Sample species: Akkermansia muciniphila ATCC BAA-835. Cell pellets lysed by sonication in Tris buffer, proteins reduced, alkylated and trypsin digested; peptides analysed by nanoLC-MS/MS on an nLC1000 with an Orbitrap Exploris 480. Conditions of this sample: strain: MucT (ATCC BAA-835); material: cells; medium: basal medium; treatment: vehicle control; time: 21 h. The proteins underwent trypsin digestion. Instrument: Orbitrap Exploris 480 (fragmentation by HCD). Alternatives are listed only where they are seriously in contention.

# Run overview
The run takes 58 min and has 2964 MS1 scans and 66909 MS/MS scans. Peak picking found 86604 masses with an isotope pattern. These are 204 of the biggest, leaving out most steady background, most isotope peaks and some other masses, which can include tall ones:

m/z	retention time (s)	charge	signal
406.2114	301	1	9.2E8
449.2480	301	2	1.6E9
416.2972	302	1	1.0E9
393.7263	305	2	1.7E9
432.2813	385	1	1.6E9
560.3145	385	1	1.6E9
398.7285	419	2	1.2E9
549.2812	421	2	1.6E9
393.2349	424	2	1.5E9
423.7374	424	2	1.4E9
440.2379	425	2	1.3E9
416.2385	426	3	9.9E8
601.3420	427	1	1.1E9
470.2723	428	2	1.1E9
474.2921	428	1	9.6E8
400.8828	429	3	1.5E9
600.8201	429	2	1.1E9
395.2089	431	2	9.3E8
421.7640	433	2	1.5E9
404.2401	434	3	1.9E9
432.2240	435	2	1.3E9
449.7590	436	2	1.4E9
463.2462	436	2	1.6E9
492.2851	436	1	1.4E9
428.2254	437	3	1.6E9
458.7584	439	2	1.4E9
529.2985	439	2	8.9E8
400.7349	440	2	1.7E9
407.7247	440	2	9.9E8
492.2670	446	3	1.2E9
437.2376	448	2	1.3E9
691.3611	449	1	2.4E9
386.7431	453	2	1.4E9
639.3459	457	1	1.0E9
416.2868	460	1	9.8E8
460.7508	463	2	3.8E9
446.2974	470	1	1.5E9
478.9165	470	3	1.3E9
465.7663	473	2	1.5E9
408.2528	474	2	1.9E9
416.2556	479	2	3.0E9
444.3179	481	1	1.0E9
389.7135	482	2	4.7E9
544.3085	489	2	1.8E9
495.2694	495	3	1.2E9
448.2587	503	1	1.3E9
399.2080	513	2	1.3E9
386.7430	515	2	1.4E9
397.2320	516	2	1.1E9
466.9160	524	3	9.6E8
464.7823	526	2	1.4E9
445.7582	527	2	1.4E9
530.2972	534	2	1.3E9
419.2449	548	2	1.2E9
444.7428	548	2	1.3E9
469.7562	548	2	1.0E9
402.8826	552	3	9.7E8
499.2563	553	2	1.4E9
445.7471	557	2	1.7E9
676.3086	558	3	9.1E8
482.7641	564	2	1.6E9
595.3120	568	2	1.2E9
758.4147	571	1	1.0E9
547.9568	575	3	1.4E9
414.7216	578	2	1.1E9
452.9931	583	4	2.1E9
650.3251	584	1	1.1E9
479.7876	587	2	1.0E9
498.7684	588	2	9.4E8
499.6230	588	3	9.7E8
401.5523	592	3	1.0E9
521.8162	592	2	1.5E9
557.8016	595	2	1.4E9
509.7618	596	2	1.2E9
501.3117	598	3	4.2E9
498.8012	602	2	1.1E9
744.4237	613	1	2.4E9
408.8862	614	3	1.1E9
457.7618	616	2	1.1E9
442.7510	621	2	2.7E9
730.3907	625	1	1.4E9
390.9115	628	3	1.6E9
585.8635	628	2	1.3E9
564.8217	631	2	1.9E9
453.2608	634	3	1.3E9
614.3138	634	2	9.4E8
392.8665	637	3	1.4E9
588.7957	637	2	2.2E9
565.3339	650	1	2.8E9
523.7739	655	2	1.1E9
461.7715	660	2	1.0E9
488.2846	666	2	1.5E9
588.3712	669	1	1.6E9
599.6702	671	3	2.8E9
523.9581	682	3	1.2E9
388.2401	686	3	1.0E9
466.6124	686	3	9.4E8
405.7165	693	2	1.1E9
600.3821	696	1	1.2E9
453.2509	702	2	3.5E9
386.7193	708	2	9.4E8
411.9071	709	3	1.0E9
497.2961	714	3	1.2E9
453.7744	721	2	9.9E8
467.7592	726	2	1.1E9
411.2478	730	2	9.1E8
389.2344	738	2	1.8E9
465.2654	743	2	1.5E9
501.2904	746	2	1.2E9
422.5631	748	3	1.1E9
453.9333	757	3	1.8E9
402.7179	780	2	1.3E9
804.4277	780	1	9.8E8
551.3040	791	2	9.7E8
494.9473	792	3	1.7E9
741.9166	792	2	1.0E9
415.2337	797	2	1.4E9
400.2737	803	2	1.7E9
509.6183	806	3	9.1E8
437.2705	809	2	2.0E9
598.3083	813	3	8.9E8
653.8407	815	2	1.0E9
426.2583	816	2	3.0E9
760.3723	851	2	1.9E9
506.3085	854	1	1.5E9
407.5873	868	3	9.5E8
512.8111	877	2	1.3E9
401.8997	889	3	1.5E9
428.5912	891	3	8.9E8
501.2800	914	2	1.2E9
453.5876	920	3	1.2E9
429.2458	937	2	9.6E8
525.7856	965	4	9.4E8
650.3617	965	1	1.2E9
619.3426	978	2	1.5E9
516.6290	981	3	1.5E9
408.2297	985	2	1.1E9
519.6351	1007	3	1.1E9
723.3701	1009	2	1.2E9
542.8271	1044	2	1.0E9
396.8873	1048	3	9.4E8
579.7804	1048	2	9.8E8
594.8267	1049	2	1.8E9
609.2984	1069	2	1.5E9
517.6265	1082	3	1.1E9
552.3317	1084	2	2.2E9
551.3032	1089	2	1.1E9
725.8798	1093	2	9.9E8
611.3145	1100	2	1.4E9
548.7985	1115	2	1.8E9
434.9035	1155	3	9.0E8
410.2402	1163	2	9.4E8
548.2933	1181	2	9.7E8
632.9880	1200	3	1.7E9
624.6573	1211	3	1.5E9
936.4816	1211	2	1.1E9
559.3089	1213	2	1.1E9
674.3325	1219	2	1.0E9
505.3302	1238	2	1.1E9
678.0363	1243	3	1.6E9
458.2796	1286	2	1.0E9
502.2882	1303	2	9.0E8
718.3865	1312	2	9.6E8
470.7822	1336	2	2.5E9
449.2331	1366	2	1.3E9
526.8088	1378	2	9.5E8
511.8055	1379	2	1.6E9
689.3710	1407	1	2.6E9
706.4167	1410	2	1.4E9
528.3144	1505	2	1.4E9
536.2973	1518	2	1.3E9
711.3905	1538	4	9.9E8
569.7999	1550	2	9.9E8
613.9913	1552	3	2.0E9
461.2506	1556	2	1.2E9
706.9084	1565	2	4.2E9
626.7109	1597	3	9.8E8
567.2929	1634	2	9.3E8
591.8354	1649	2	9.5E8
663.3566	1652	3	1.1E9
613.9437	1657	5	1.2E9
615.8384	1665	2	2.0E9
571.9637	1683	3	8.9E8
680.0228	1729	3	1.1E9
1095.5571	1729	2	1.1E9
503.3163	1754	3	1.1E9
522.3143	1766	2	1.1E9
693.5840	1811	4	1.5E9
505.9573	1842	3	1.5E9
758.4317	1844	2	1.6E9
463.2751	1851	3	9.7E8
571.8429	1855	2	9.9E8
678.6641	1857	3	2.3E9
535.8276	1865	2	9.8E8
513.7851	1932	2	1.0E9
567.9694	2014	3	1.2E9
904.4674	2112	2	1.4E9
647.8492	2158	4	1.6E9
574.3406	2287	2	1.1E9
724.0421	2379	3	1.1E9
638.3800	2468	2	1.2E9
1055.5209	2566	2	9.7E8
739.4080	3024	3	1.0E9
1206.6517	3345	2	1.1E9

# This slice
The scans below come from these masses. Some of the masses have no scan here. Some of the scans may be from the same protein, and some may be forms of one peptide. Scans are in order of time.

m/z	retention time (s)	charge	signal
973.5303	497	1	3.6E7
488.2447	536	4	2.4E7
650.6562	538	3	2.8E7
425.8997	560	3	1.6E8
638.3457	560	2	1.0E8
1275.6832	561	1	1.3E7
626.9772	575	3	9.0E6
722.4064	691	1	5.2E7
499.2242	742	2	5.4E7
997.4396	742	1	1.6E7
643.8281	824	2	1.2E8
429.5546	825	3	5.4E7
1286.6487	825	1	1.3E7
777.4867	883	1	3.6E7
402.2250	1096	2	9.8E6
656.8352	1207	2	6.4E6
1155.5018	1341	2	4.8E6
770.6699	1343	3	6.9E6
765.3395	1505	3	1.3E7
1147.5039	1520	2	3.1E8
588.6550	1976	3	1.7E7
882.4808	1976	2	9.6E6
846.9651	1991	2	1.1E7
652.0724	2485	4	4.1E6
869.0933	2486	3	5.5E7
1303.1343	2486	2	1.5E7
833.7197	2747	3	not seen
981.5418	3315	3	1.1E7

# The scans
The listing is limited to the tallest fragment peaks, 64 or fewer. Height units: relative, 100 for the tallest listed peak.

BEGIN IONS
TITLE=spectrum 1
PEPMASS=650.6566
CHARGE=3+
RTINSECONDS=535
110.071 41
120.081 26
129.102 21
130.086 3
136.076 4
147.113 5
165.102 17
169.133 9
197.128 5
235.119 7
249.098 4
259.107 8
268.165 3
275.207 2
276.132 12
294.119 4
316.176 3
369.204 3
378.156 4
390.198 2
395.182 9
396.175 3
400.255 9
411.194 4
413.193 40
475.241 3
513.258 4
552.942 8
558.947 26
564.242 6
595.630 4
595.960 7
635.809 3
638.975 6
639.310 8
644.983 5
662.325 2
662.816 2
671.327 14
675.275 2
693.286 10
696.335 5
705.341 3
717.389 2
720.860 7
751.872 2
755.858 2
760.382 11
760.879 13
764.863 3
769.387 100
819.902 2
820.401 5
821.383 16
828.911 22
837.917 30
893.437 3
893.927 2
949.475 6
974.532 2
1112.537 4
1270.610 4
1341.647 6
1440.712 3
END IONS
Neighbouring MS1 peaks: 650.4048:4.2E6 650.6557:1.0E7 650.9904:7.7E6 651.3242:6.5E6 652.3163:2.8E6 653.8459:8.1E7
Candidate: FQHPVAGTYKKEC[+71.0371]NEK (good, 90%)
Annotation:
110.071  immonium H
120.081  immonium F
129.102  y1-18
130.086  y1-17
136.076  immonium Y
147.113  y1
169.133  internal-PV-28
197.128  internal-PV
235.119  internal-HP
259.107  b2-17
268.165  internal-PVA
276.132  b2
390.198  y3
395.182  b3-18
411.194  y6(2+)
413.193  b3
475.241  y7(2+)
513.258  y13(3+)
558.947  y14(3+)
564.242  y4
635.809  y10(2+)
644.983  precursor-17(3+)
662.325  y11-18(2+)
662.816  y11-17(2+)
671.327  y11(2+)
675.275  y5-18
693.286  y5
720.860  y12(2+)
760.382  y13-18(2+)
760.879  y13-17(2+)
769.387  y13(2+)
821.383  y6
949.475  y7
1112.537  y8
1270.610  y10
1341.647  y11
1440.712  y12

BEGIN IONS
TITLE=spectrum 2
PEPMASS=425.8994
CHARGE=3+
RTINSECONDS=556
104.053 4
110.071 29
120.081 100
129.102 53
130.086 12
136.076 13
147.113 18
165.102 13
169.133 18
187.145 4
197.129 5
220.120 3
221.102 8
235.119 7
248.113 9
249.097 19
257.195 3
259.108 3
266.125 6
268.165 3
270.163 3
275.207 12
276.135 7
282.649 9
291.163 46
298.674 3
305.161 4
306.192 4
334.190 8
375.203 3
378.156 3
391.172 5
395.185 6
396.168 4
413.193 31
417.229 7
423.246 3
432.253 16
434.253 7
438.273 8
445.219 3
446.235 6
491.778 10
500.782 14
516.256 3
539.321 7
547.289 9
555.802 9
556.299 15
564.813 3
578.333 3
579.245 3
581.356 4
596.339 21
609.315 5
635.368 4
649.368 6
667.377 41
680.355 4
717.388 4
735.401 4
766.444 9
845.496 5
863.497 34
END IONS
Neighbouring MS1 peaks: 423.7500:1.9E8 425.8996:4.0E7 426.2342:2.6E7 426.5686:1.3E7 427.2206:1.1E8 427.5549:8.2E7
Relative to scan 1, this peptide measures about 674.27 Da lighter. The peaks in common include scan 1's b2, b3 and y1. Shifted by that mass, divided by the ion's charge: scan 1's y7 to 275.207 (y2 here), y8 to 438.273 (y3 here), y10 to 596.339 (y5 here), y10(2+) to 298.674 (y5(2+) here), y11 to 667.377 (y6 here).
Candidate: FQHPVAGTYKK (firm, 99%)
Annotation:
110.071  immonium H
120.081  immonium F
129.102  y1-18
130.086  y1-17
136.076  immonium Y
147.113  y1
169.133  internal-PV-28
197.129  internal-PV
235.119  internal-HP
257.195  y2-18
259.108  b2-17
266.125  internal-QH
268.165  internal-PVA
270.163  y4(2+)
275.207  y2
276.135  b2
298.674  y5(2+)
305.161  b5(2+)
334.190  y6(2+)
395.185  b3-18
396.168  b3-17
413.193  b3
423.246  y8-18(2+)
432.253  y8(2+)
438.273  y3
491.778  y9-18(2+)
500.782  y9(2+)
539.321  y4
555.802  y10-18(2+)
556.299  y10-17(2+)
564.813  y10(2+)
578.333  y5-18
596.339  y5
609.315  b5
649.368  y6-18
667.377  y6
680.355  b6
766.444  y7
845.496  y8-18
863.497  y8

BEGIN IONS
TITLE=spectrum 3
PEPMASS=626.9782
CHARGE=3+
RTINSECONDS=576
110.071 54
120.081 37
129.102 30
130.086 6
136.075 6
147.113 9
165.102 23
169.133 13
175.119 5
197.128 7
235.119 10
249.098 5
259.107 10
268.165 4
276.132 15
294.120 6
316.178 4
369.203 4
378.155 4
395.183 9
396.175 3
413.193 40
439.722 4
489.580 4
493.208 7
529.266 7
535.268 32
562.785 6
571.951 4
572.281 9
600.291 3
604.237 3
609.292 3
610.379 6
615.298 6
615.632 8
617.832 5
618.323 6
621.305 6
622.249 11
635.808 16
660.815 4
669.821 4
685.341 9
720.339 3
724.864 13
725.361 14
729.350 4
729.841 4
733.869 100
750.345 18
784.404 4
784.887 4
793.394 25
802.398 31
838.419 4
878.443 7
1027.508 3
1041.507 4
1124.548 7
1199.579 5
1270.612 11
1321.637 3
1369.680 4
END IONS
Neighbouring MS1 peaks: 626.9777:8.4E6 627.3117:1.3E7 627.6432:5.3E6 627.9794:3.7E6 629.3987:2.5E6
Compared with scan 1, the neutral mass is about 71.04 Da lighter. The peaks in common include scan 1's b2, b3 and y1. Shifted by that mass, divided by the ion's charge: that scan's y4 to 493.208, y5 to 622.249, y6 to 750.345, y7 to 878.443, y7(2+) to 439.722.
Candidate: FQHPVAGTYKKECNEK (firm, 99%)
Annotation:
110.071  immonium H
120.081  immonium F
129.102  y1-18
130.086  y1-17
136.075  immonium Y
147.113  y1
169.133  internal-PV-28
197.128  internal-PV
235.119  internal-HP
259.107  b2-17
268.165  internal-PVA
276.132  b2
395.183  b3-18
413.193  b3
439.722  y7(2+)
489.580  y13(3+)
493.208  y4
535.268  y14(3+)
600.291  y10(2+)
604.237  y5-18
621.305  precursor-17(3+)
622.249  y5
635.808  y11(2+)
685.341  y12(2+)
720.339  b7-17
724.864  y13-18(2+)
725.361  y13-17(2+)
733.869  y13(2+)
750.345  y6
838.419  b8
878.443  y7
1041.507  y8
1124.548  y9-18
1199.579  y10
1270.612  y11
1369.680  y12

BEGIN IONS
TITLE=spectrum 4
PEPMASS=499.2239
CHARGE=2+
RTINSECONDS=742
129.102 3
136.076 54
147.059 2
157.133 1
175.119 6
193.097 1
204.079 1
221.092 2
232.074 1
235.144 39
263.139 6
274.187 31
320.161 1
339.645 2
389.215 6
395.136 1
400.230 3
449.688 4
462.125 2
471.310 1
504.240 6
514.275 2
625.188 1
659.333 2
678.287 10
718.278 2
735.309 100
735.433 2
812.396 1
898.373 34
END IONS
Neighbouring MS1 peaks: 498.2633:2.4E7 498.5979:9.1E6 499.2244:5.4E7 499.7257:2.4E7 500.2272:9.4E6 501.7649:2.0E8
Candidate: VYGC[+71.0371]DDVR (good, 90%)
Annotation:
136.076  immonium Y
175.119  y1
193.097  internal-YG-28
204.079  internal-GC[+71.0371]-28
221.092  internal-YG
232.074  internal-GC[+71.0371]
235.144  a2
263.139  b2
274.187  y2
320.161  b3
339.645  y5(2+)
389.215  y3
395.136  internal-YGC[+71.0371]
449.688  y7(2+)
462.125  internal-GC[+71.0371]DD
504.240  y4
678.287  y5
718.278  y6-17
735.309  y6
898.373  y7

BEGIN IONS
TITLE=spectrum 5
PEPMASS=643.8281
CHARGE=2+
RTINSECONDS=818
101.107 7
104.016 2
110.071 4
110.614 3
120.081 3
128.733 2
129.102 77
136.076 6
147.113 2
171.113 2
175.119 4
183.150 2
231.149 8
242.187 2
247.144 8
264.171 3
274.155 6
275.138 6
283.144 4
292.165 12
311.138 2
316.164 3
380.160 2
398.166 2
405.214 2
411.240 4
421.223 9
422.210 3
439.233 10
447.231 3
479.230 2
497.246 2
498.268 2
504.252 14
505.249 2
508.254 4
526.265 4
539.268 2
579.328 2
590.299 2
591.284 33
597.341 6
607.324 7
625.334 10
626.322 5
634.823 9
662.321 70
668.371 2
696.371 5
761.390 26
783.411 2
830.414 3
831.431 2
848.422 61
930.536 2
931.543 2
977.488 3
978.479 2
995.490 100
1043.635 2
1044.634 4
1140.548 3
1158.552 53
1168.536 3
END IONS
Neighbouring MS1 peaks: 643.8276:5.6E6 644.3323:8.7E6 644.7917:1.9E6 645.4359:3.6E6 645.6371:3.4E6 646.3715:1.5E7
Candidate: KYFSVASGGGTGR (firm, 99%)
Annotation:
101.107  a1
120.081  immonium F
136.076  immonium Y
171.113  internal-VA
175.119  y1
264.171  a2
274.155  b2-18
275.138  b2-17
283.144  internal-YF-28
292.165  b2
311.138  internal-YF
316.164  y3-17
405.214  internal-FSVA
411.240  a3
421.223  b3-18
422.210  b3-17
439.233  b3
447.231  y5
498.268  a4
504.252  y6
508.254  b4-18
526.265  b4
591.284  y7
597.341  a5
607.324  b5-18
625.334  b5
634.823  precursor-18(2+)
662.321  y8
668.371  a6
696.371  b6
761.390  y9
783.411  b7
830.414  y10-18
848.422  y10
977.488  y11-18
995.490  y11
1140.548  y12-18
1158.552  y12

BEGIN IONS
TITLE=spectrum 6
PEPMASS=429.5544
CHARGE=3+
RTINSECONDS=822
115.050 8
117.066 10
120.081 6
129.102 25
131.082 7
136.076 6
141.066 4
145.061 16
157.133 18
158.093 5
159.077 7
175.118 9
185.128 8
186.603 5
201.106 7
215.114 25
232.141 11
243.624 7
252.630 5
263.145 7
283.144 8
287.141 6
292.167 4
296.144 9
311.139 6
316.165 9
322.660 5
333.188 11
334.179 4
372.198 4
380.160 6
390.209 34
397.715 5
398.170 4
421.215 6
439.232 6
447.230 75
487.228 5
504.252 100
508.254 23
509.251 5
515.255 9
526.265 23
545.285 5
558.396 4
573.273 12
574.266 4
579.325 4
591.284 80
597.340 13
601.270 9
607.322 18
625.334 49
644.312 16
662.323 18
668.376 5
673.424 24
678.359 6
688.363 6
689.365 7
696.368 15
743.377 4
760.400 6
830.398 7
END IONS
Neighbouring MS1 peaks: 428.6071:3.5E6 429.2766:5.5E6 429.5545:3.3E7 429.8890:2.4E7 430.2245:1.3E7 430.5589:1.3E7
Same neutral mass as scan 5, at another charge and at about the same time. Recurring here: scan 5's b4, b5, b6, y1, y5, y6, y7 and y8.
Candidate: KYFSVASGGGTGR (firm, 99%)
Annotation:
115.050  internal-GG
117.066  internal-SG-28
120.081  immonium F
131.082  internal-AS-28
136.076  immonium Y
141.066  internal-AS-18
145.061  internal-SG
158.093  y1-17
159.077  internal-AS
175.118  y1
186.603  y4-18(2+)
215.114  y2-17
232.141  y2
243.624  y6-18(2+)
252.630  y6(2+)
283.144  internal-YF-28
287.141  y7-18(2+)
292.167  b2
296.144  y7(2+)
311.139  internal-YF
316.165  y3-17
322.660  y8-18(2+)
333.188  y3
334.179  internal-FSV
372.198  y4-18
380.160  internal-YFS-18
390.209  y4
398.170  internal-YFS
439.232  b3
447.230  y5
487.228  y6-17
504.252  y6
508.254  b4-18
526.265  b4
573.273  y7-18
574.266  y7-17
591.284  y7
597.340  a5
607.322  b5-18
625.334  b5
644.312  y8-18
662.323  y8
668.376  a6
678.359  b6-18
696.368  b6
743.377  y9-18
830.398  y10-18

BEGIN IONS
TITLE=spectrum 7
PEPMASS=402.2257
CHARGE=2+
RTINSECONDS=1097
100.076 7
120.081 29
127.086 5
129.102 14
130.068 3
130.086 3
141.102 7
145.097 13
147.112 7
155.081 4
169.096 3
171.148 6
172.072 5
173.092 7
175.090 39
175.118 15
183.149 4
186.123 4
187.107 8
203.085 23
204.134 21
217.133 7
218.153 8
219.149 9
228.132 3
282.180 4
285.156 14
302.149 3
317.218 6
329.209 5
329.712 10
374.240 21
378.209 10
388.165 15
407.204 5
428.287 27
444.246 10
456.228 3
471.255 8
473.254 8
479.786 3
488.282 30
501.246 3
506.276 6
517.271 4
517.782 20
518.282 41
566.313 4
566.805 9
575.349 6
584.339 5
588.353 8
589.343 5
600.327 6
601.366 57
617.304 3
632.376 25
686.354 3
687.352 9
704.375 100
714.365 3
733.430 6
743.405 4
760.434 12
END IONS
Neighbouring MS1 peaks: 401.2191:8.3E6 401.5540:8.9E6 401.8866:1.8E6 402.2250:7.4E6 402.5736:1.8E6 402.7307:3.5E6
Candidate: VCLNGLGK (firm, 99%)
Annotation:
129.102  y1-18
130.086  y1-17
147.112  y1
172.072  internal-NG
175.090  a2
186.123  y2-18
187.107  y2-17
203.085  b2
204.134  y2
228.132  internal-LN
285.156  internal-LNG
317.218  y3
374.240  y4
388.165  internal-CLNG
471.255  y5-17
488.282  y5
584.339  y6-17
601.366  y6
687.352  y7-17
704.375  y7

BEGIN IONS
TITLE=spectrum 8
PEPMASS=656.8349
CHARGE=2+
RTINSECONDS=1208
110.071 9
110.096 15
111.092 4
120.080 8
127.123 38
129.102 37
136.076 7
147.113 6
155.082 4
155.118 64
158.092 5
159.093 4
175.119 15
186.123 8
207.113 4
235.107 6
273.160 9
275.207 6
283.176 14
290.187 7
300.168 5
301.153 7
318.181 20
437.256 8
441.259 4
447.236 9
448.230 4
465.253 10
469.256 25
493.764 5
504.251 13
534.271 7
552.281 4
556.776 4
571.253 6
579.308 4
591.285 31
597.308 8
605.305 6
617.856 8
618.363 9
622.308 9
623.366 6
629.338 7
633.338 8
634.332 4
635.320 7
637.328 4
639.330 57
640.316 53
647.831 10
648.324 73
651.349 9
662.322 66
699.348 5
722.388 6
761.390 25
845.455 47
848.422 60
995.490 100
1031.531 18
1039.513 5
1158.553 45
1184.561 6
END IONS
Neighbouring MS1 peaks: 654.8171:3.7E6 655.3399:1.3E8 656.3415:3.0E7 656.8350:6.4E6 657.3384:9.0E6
Compared with scan 5, this peptide measures about 26.01 Da heavier. Recurring here: that scan's y1, y6, y7, y8, y9, y10, y11 and y12. Moved by the same mass: scan 5's b2 to 318.181, b3 to 465.253, b4 to 552.281, b5 to 651.349, b6 to 722.388.
Candidate: [+26.0157]-KYFSVASGGGTGR (good, 90%)
Annotation:
120.080  immonium F
127.123  a1
136.076  immonium Y
155.118  b1
158.092  y1-17
175.119  y1
207.113  internal-FS-28
235.107  internal-FS
290.187  a2
300.168  b2-18
301.153  b2-17
318.181  b2
437.256  a3
465.253  b3
504.251  y6
534.271  b4-18
552.281  b4
591.285  y7
633.338  b5-18
647.831  precursor-18(2+)
648.324  precursor-17(2+)
651.349  b5
662.322  y8
722.388  b6
761.390  y9
848.422  y10
995.490  y11
1158.553  y12

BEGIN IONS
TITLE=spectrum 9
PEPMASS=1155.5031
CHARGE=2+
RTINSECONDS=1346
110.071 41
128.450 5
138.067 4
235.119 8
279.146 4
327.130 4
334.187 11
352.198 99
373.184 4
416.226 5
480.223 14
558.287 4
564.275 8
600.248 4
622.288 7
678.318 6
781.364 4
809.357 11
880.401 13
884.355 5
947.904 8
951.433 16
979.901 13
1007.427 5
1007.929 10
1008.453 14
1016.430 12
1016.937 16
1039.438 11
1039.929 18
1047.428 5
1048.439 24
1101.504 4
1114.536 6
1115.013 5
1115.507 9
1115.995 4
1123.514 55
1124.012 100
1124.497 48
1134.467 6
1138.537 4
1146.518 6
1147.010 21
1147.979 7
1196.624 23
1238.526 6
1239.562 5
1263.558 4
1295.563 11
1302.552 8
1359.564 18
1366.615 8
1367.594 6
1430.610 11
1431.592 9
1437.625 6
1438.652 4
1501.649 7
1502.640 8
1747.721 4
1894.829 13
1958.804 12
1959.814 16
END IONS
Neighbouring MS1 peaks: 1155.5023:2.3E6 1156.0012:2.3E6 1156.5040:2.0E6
Candidate: TLHPDNMAAGPASYGMTDTM[+15.9949]GR (firm, 98%)
Annotation:
110.071  immonium H
235.119  internal-HP
327.130  internal-PDN
334.187  b3-18
352.198  b3
416.226  y4-64
480.223  y4
564.275  b5
600.248  internal-PDNMAA
678.318  b6
781.364  a7
809.357  b7
880.401  b8
884.355  y8
947.904  y19-64(2+)
951.433  b9
979.901  y19(2+)
1008.453  b10
1016.430  y20-64(2+)
1016.937  y20-64(2+) iso1
1039.438  y20-18(2+)
1039.929  b20(2+)
1047.428  y9
1048.439  y20(2+)
1134.467  y10
1146.518  precursor-18(2+)
1147.010  precursor-17(2+)
1263.558  b13
1295.563  y13-64
1302.552  y12
1359.564  y13
1430.610  y14
1501.649  y15
1502.640  y15 iso1
1958.804  y19
1959.814  y19 iso1

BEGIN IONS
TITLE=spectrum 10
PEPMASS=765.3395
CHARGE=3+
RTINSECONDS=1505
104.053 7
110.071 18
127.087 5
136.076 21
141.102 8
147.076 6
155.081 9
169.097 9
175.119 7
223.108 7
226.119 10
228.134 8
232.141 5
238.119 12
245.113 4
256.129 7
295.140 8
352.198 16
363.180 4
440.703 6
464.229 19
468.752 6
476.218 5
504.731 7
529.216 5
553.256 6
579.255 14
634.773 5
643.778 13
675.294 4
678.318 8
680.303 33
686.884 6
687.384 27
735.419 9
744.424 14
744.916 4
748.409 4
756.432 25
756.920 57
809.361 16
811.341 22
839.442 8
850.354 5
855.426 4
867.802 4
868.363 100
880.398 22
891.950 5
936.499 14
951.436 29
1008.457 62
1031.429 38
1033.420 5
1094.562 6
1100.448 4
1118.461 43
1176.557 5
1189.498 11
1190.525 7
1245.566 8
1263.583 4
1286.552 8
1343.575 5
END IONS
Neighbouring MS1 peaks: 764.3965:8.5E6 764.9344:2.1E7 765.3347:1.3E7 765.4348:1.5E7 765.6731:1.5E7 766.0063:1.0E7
Relative to scan 9, the neutral mass is about 15.99 Da lighter. Recurring here: that scan's b3, b6, b7, b8, b9, b10 and b13. Shifted by that mass: scan 9's y4 to 464.229, y8 to 868.363, y9 to 1031.429, y10 to 1118.461, y12 to 1286.552.
Candidate: TLHPDNMAAGPASYGMTDTMGR (firm, 99%)
Annotation:
104.053  immonium M
110.071  immonium H
127.087  internal-GP-28
136.076  immonium Y
141.102  internal-PA-28
155.081  internal-GP
169.097  internal-PA
175.119  y1
226.119  internal-AGP
232.141  y2
238.119  internal-PAS-18
256.129  internal-PAS
352.198  b3
363.180  y3
440.703  b8(2+)
464.229  y4
476.218  b9(2+)
504.731  b10(2+)
553.256  b11(2+)
579.255  y5
634.773  y12-18(2+)
643.778  y12(2+)
678.318  b6
680.303  y6
809.361  b7
811.341  y7
850.354  y8-18
868.363  y8
880.398  b8
951.436  b9
1008.457  b10
1031.429  y9
1100.448  y10-18
1118.461  y10
1176.557  b12
1189.498  y11
1245.566  b13-18
1263.583  b13
1286.552  y12
1343.575  y13

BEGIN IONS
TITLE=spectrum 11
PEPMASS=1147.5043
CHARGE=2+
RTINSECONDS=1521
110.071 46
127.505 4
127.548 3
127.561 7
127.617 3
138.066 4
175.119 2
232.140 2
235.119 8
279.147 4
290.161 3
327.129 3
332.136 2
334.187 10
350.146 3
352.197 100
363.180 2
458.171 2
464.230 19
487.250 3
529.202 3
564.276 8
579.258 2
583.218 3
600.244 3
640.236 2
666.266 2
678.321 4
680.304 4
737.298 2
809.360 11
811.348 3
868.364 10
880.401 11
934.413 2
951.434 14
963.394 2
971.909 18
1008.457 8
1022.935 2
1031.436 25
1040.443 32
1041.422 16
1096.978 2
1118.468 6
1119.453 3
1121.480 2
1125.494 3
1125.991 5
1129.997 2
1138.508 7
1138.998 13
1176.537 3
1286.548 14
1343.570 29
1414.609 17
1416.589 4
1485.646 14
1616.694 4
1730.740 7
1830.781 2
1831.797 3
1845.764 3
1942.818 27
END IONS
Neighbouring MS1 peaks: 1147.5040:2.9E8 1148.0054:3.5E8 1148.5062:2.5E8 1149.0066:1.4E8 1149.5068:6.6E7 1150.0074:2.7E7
The same neutral mass as scan 10, in a different charge state and at about the same time. Recurring here: scan 10's y5, y6, y7, y8, y9, y10, y12 and y13.
Candidate: TLHPDNMAAGPASYGMTDTMGR (firm, 99%)
Annotation:
110.071  immonium H
175.119  y1
232.140  y2
235.119  internal-HP
327.129  internal-PDN
334.187  b3-18
350.146  internal-HPD
352.197  b3
363.180  y3
458.171  internal-PDNM
464.230  y4
564.276  b5
579.258  y5
600.244  internal-PDNMAA
678.321  b6
680.304  y6
809.360  b7
811.348  y7
868.364  y8
880.401  b8
934.413  b9-17
951.434  b9
963.394  y19-17(2+)
971.909  y19(2+)
1008.457  b10
1022.935  b20-18(2+)
1031.436  y9
1040.443  y20(2+)
1096.978  y21(2+)
1118.468  y10
1138.508  precursor-18(2+)
1138.998  precursor-17(2+)
1176.537  b12
1286.548  y12
1343.570  y13
1414.609  y14
1485.646  y15
1616.694  y16
1730.740  y17
1830.781  b18
1831.797  b18 iso1
1845.764  y18
1942.818  y19

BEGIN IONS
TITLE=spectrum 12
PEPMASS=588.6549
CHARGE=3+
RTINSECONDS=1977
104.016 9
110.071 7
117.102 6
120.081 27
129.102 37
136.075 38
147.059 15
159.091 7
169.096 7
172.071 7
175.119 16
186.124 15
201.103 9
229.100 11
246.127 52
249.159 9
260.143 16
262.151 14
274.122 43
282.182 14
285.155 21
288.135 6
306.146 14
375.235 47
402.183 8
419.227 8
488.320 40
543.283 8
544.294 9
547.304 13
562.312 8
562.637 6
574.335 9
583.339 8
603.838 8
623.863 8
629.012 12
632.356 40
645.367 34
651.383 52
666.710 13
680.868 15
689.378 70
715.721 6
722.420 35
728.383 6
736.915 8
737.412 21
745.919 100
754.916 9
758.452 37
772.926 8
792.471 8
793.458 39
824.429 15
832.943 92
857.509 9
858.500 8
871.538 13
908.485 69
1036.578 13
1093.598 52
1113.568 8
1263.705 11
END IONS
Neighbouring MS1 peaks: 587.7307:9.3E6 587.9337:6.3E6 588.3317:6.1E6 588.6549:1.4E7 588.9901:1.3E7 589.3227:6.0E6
Candidate: VC[+71.0371]LNGLGKDAAYIISR (good, 90%)
Annotation:
136.075  immonium Y
172.071  internal-NG
175.119  y1
186.124  internal-GK
246.127  a2
260.143  internal-C[+71.0371]L-28
262.151  y2
274.122  b2
285.155  internal-LNG
288.135  internal-C[+71.0371]L
306.146  internal-AAY
375.235  y3
402.183  internal-C[+71.0371]LN
419.227  internal-AAYI
488.320  y4
547.304  y10(2+)
632.356  y12(2+)
651.383  y5
680.868  y13-17(2+)
689.378  y13(2+)
722.420  y6
728.383  b7
736.915  y14-18(2+)
737.412  y14-17(2+)
745.919  y14(2+)
793.458  y7
824.429  y15-17(2+)
832.943  y15(2+)
908.485  y8
1036.578  y9
1093.598  y10
1113.568  b11
1263.705  y12

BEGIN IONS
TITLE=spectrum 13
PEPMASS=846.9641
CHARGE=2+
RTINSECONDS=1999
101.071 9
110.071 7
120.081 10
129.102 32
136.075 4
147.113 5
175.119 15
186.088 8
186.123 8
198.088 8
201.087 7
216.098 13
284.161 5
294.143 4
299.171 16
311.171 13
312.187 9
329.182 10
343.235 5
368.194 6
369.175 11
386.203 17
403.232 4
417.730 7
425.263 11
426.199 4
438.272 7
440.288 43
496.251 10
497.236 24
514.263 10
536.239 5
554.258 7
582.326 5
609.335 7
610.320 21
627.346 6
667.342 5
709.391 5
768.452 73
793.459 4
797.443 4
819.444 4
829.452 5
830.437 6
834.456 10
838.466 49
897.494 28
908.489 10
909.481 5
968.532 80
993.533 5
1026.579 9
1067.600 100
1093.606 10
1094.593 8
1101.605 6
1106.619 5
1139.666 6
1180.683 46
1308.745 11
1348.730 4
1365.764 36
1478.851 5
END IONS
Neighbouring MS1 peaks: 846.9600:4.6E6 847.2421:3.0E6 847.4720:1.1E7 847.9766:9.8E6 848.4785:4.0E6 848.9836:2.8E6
Relative to scan 12, this peptide measures about 71.03 Da lighter. Recurring here: scan 12's y1, y7, y8 and y10.
Candidate: VCLNGLGKDAAYIISR (good, 90%)
Annotation:
136.075  immonium Y
175.119  y1
793.459  y7
908.489  y8
1093.606  y10
Likely also present: QSIGQIVAEPFVIHR [z=2] - b2 216.098, b3 329.182, b4 386.203, y3 425.263, b5 514.263, b6 627.346, y6 768.452, y7 897.494, y8 968.532, y9 1067.600, y10 1180.683, y11 1308.745, y12 1365.764, y13 1478.851

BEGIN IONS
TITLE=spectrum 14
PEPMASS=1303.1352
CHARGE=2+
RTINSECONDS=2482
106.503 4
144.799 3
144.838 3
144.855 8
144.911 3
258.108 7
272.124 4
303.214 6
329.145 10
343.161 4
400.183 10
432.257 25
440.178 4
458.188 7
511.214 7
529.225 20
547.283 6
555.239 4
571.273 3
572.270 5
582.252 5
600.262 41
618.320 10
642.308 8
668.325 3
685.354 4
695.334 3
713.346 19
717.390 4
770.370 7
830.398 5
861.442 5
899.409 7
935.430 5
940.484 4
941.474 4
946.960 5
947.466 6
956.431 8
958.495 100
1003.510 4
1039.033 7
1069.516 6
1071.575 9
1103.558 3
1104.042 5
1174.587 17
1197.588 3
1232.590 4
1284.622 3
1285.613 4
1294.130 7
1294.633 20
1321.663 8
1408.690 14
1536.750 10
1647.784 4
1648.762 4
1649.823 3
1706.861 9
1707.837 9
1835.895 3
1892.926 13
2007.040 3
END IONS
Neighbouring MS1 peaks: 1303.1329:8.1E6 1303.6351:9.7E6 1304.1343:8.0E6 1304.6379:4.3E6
Candidate: AADAAEAIGEGLQSFCIPGSVADERK (firm, 99%)
Annotation:
258.108  b3
272.124  internal-AAE
303.214  y2
329.145  b4
343.161  internal-AAEA
400.183  b5
432.257  y3
511.214  b6-18
529.225  b6
547.283  y4
572.270  a7
582.252  b7-18
600.262  b7
618.320  y5
685.354  a8
695.334  b8-18
713.346  b8
717.390  y6
770.370  b9
861.442  y8
899.409  b10
940.484  y9-18
941.474  y9-17
946.960  y18(2+)
947.466  y18(2+) iso1
956.431  b11
958.495  y9
1003.510  y19(2+)
1039.033  y20(2+)
1069.516  b12
1071.575  y10
1174.587  y11
1294.130  precursor-18(2+)
1294.633  precursor-18(2+) iso1
1321.663  y12
1408.690  y13
1536.750  y14
1647.784  b17
1649.823  y15
1706.861  y16
1835.895  y17
1892.926  y18

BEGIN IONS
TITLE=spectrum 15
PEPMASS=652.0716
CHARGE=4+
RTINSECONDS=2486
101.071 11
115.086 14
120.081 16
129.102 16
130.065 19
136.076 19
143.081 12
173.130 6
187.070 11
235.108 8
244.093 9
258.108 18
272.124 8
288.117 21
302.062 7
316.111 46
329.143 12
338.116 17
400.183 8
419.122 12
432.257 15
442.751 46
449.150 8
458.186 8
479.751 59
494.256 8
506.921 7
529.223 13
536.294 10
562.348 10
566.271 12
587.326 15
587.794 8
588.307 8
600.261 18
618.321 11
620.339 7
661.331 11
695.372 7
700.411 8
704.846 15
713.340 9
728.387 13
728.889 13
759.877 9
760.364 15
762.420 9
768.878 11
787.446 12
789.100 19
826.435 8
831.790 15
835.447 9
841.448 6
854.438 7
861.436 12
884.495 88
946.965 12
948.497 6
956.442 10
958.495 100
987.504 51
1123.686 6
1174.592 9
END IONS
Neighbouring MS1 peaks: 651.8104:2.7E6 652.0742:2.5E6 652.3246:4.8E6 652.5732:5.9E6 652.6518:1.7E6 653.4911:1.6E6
Same neutral mass as scan 14, at another charge and at about the same time. Shared peaks include scan 14's b8, b11, y3, y5, y8, y9, y11 and y18(2+).
Candidate: AADAAEAIGEGLQSFCIPGSVADERK (firm, 99%)
Annotation:
101.071  immonium Q
115.086  a2
120.081  immonium F
129.102  y1-18
143.081  b2
187.070  internal-AD
235.108  internal-SF
244.093  internal-GEG
258.108  b3
272.124  internal-AAE
316.111  internal-ADE
329.143  b4
338.116  internal-SFC
400.183  b5
432.257  y3
479.751  y9(2+)
529.223  b6
536.294  y10(2+)
587.794  y11(2+)
600.261  b7
618.321  y5
661.331  y12(2+)
704.846  y13(2+)
713.340  b8
759.877  y14-18(2+)
760.364  y14-17(2+)
768.878  y14(2+)
861.436  y8
946.965  y18(2+)
956.442  b11
958.495  y9
1174.592  y11

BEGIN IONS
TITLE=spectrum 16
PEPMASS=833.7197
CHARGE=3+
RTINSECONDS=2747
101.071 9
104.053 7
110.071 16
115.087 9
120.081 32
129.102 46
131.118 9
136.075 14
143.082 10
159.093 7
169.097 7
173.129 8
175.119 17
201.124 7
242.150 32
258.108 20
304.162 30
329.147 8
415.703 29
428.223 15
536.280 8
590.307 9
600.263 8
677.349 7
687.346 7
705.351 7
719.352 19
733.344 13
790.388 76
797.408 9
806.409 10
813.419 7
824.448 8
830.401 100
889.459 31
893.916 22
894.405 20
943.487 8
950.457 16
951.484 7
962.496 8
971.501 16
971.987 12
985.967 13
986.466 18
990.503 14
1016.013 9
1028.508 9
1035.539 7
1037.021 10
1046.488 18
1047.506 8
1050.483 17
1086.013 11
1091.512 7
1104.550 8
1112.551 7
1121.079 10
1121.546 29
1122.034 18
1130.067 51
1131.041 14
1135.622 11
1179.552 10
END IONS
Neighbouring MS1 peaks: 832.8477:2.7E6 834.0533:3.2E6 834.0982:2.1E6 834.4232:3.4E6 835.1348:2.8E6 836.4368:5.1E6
Against scan 14, the neutral mass is about 106.12 Da lighter. The peaks in common include scan 14's b3, b4 and b7. Moved by the same mass, divided by the ion's charge: scan 14's y18(2+) to 893.916 (y17(2+) here), y19(2+) to 950.457 (y18(2+) here), y20(2+) to 985.967 (y19(2+) here).
Candidate: AADAAEAIGEGLQSFCIPGSVADER, carrying a sodium ion in place of a proton (+21.982 Da) at an undetermined site (good, 90%)
Annotation:
101.071  immonium Q
115.087  a2
120.081  immonium F
143.082  b2
175.119  y1
242.150  internal-AIG
258.108  b3
304.162  y2
329.147  b4
415.703  y8(2+)
600.263  b7
733.344  y7
830.401  y8
893.916  y17(2+)
943.487  y9
950.457  y18(2+)
985.967  y19(2+)
986.466  y19(2+) iso1
1046.488  y10
1050.483  y20(2+)
1086.013  y21(2+)
1091.512  b12
1121.546  y22(2+)

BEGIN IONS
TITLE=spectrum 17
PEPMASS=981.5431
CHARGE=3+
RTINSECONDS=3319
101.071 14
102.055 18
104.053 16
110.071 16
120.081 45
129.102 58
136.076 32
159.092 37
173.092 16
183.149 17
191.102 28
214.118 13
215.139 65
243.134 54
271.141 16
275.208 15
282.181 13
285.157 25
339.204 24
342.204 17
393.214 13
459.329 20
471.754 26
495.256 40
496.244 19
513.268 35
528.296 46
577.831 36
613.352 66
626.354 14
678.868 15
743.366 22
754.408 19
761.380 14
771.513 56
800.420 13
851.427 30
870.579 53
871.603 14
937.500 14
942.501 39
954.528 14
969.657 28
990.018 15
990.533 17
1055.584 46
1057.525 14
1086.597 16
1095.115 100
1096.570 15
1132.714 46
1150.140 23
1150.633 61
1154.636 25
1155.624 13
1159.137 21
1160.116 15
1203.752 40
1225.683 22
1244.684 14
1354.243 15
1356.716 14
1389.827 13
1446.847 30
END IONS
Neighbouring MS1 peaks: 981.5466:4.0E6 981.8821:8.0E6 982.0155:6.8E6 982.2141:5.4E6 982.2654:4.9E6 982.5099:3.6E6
Candidate: EIVNGIQPIAFENAGWAYVVGAAIAIKK (firm, 99%)
Annotation:
101.071  immonium Q
102.055  a1
120.081  immonium F
129.102  y1-18
136.076  immonium Y
159.092  immonium W
214.118  internal-VN
215.139  a2
243.134  b2
271.141  internal-VNG
275.208  y2
282.181  internal-PIA
285.157  internal-NGI
339.204  internal-IQP
342.204  b3
459.329  y4
495.256  b5-18
496.244  b5-17
513.268  b5
626.354  b6
754.408  b7
771.513  y8
870.579  y9
954.528  y18(2+)
969.657  y10
1086.597  y21-17(2+)
1095.115  y21(2+)
1132.714  y11
1150.140  y22-18(2+)
1150.633  y22-17(2+)
1159.137  y22(2+)
1203.752  y12
1389.827  y13
1446.847  y14

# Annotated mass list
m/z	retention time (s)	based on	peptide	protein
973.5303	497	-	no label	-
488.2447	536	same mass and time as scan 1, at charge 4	FQHPVAGTYKKEC[+71.0371]NEK	GGGtGRT protein (B2UNK1)
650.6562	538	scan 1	FQHPVAGTYKKEC[+71.0371]NEK	GGGtGRT protein (B2UNK1)
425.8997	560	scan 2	FQHPVAGTYKK	GGGtGRT protein (B2UNK1)
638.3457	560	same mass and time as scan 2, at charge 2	FQHPVAGTYKK	GGGtGRT protein (B2UNK1)
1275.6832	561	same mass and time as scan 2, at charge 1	FQHPVAGTYKK	GGGtGRT protein (B2UNK1)
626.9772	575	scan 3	FQHPVAGTYKKECNEK	GGGtGRT protein (B2UNK1)
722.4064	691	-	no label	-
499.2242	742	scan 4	VYGC[+71.0371]DDVR	GGGtGRT protein (B2UNK1)
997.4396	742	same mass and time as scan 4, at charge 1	VYGC[+71.0371]DDVR	GGGtGRT protein (B2UNK1)
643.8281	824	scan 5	KYFSVASGGGTGR	GGGtGRT protein (B2UNK1)
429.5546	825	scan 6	KYFSVASGGGTGR	GGGtGRT protein (B2UNK1)
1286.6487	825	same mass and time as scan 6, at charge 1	KYFSVASGGGTGR	GGGtGRT protein (B2UNK1)
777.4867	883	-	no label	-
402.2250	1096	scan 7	VCLNGLGK	GGGtGRT protein (B2UNK1)
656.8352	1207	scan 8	[+26.0157]-KYFSVASGGGTGR	GGGtGRT protein (B2UNK1)
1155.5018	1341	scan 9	TLHPDNMAAGPASYGMTDTM[+15.9949]GR	GGGtGRT protein (B2UNK1)
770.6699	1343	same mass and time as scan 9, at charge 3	TLHPDNMAAGPASYGMTDTM[+15.9949]GR	GGGtGRT protein (B2UNK1)
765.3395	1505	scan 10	TLHPDNMAAGPASYGMTDTMGR	GGGtGRT protein (B2UNK1)
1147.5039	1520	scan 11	TLHPDNMAAGPASYGMTDTMGR	GGGtGRT protein (B2UNK1)
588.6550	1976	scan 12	VC[+71.0371]LNGLGKDAAYIISR	GGGtGRT protein (B2UNK1)
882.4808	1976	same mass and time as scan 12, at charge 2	VC[+71.0371]LNGLGKDAAYIISR	GGGtGRT protein (B2UNK1)
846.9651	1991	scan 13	VCLNGLGKDAAYIISR	GGGtGRT protein (B2UNK1)
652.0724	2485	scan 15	AADAAEAIGEGLQSFCIPGSVADERK	GGGtGRT protein (B2UNK1)
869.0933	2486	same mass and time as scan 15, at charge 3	AADAAEAIGEGLQSFCIPGSVADERK	GGGtGRT protein (B2UNK1)
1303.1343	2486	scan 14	AADAAEAIGEGLQSFCIPGSVADERK	GGGtGRT protein (B2UNK1)
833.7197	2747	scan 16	AADAAEAIGEGLQSFCIPGSVADER, carrying a sodium ion in place of a proton (+21.982 Da) at an undetermined site	GGGtGRT protein (B2UNK1)
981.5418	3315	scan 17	EIVNGIQPIAFENAGWAYVVGAAIAIKK	GGGtGRT protein (B2UNK1)

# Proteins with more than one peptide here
- Scans 1, 2, 3, 4, 5, 6, 7, 8, 9, 10, 11, 12, 13, 14, 15, 16 and 17: 10 peptides of GGGtGRT protein (Amuc_1903, B2UNK1). These scans cover residues 42-69, 74-99, 151-166, 202-209, 234-249 and 252-286 of its 335 residues.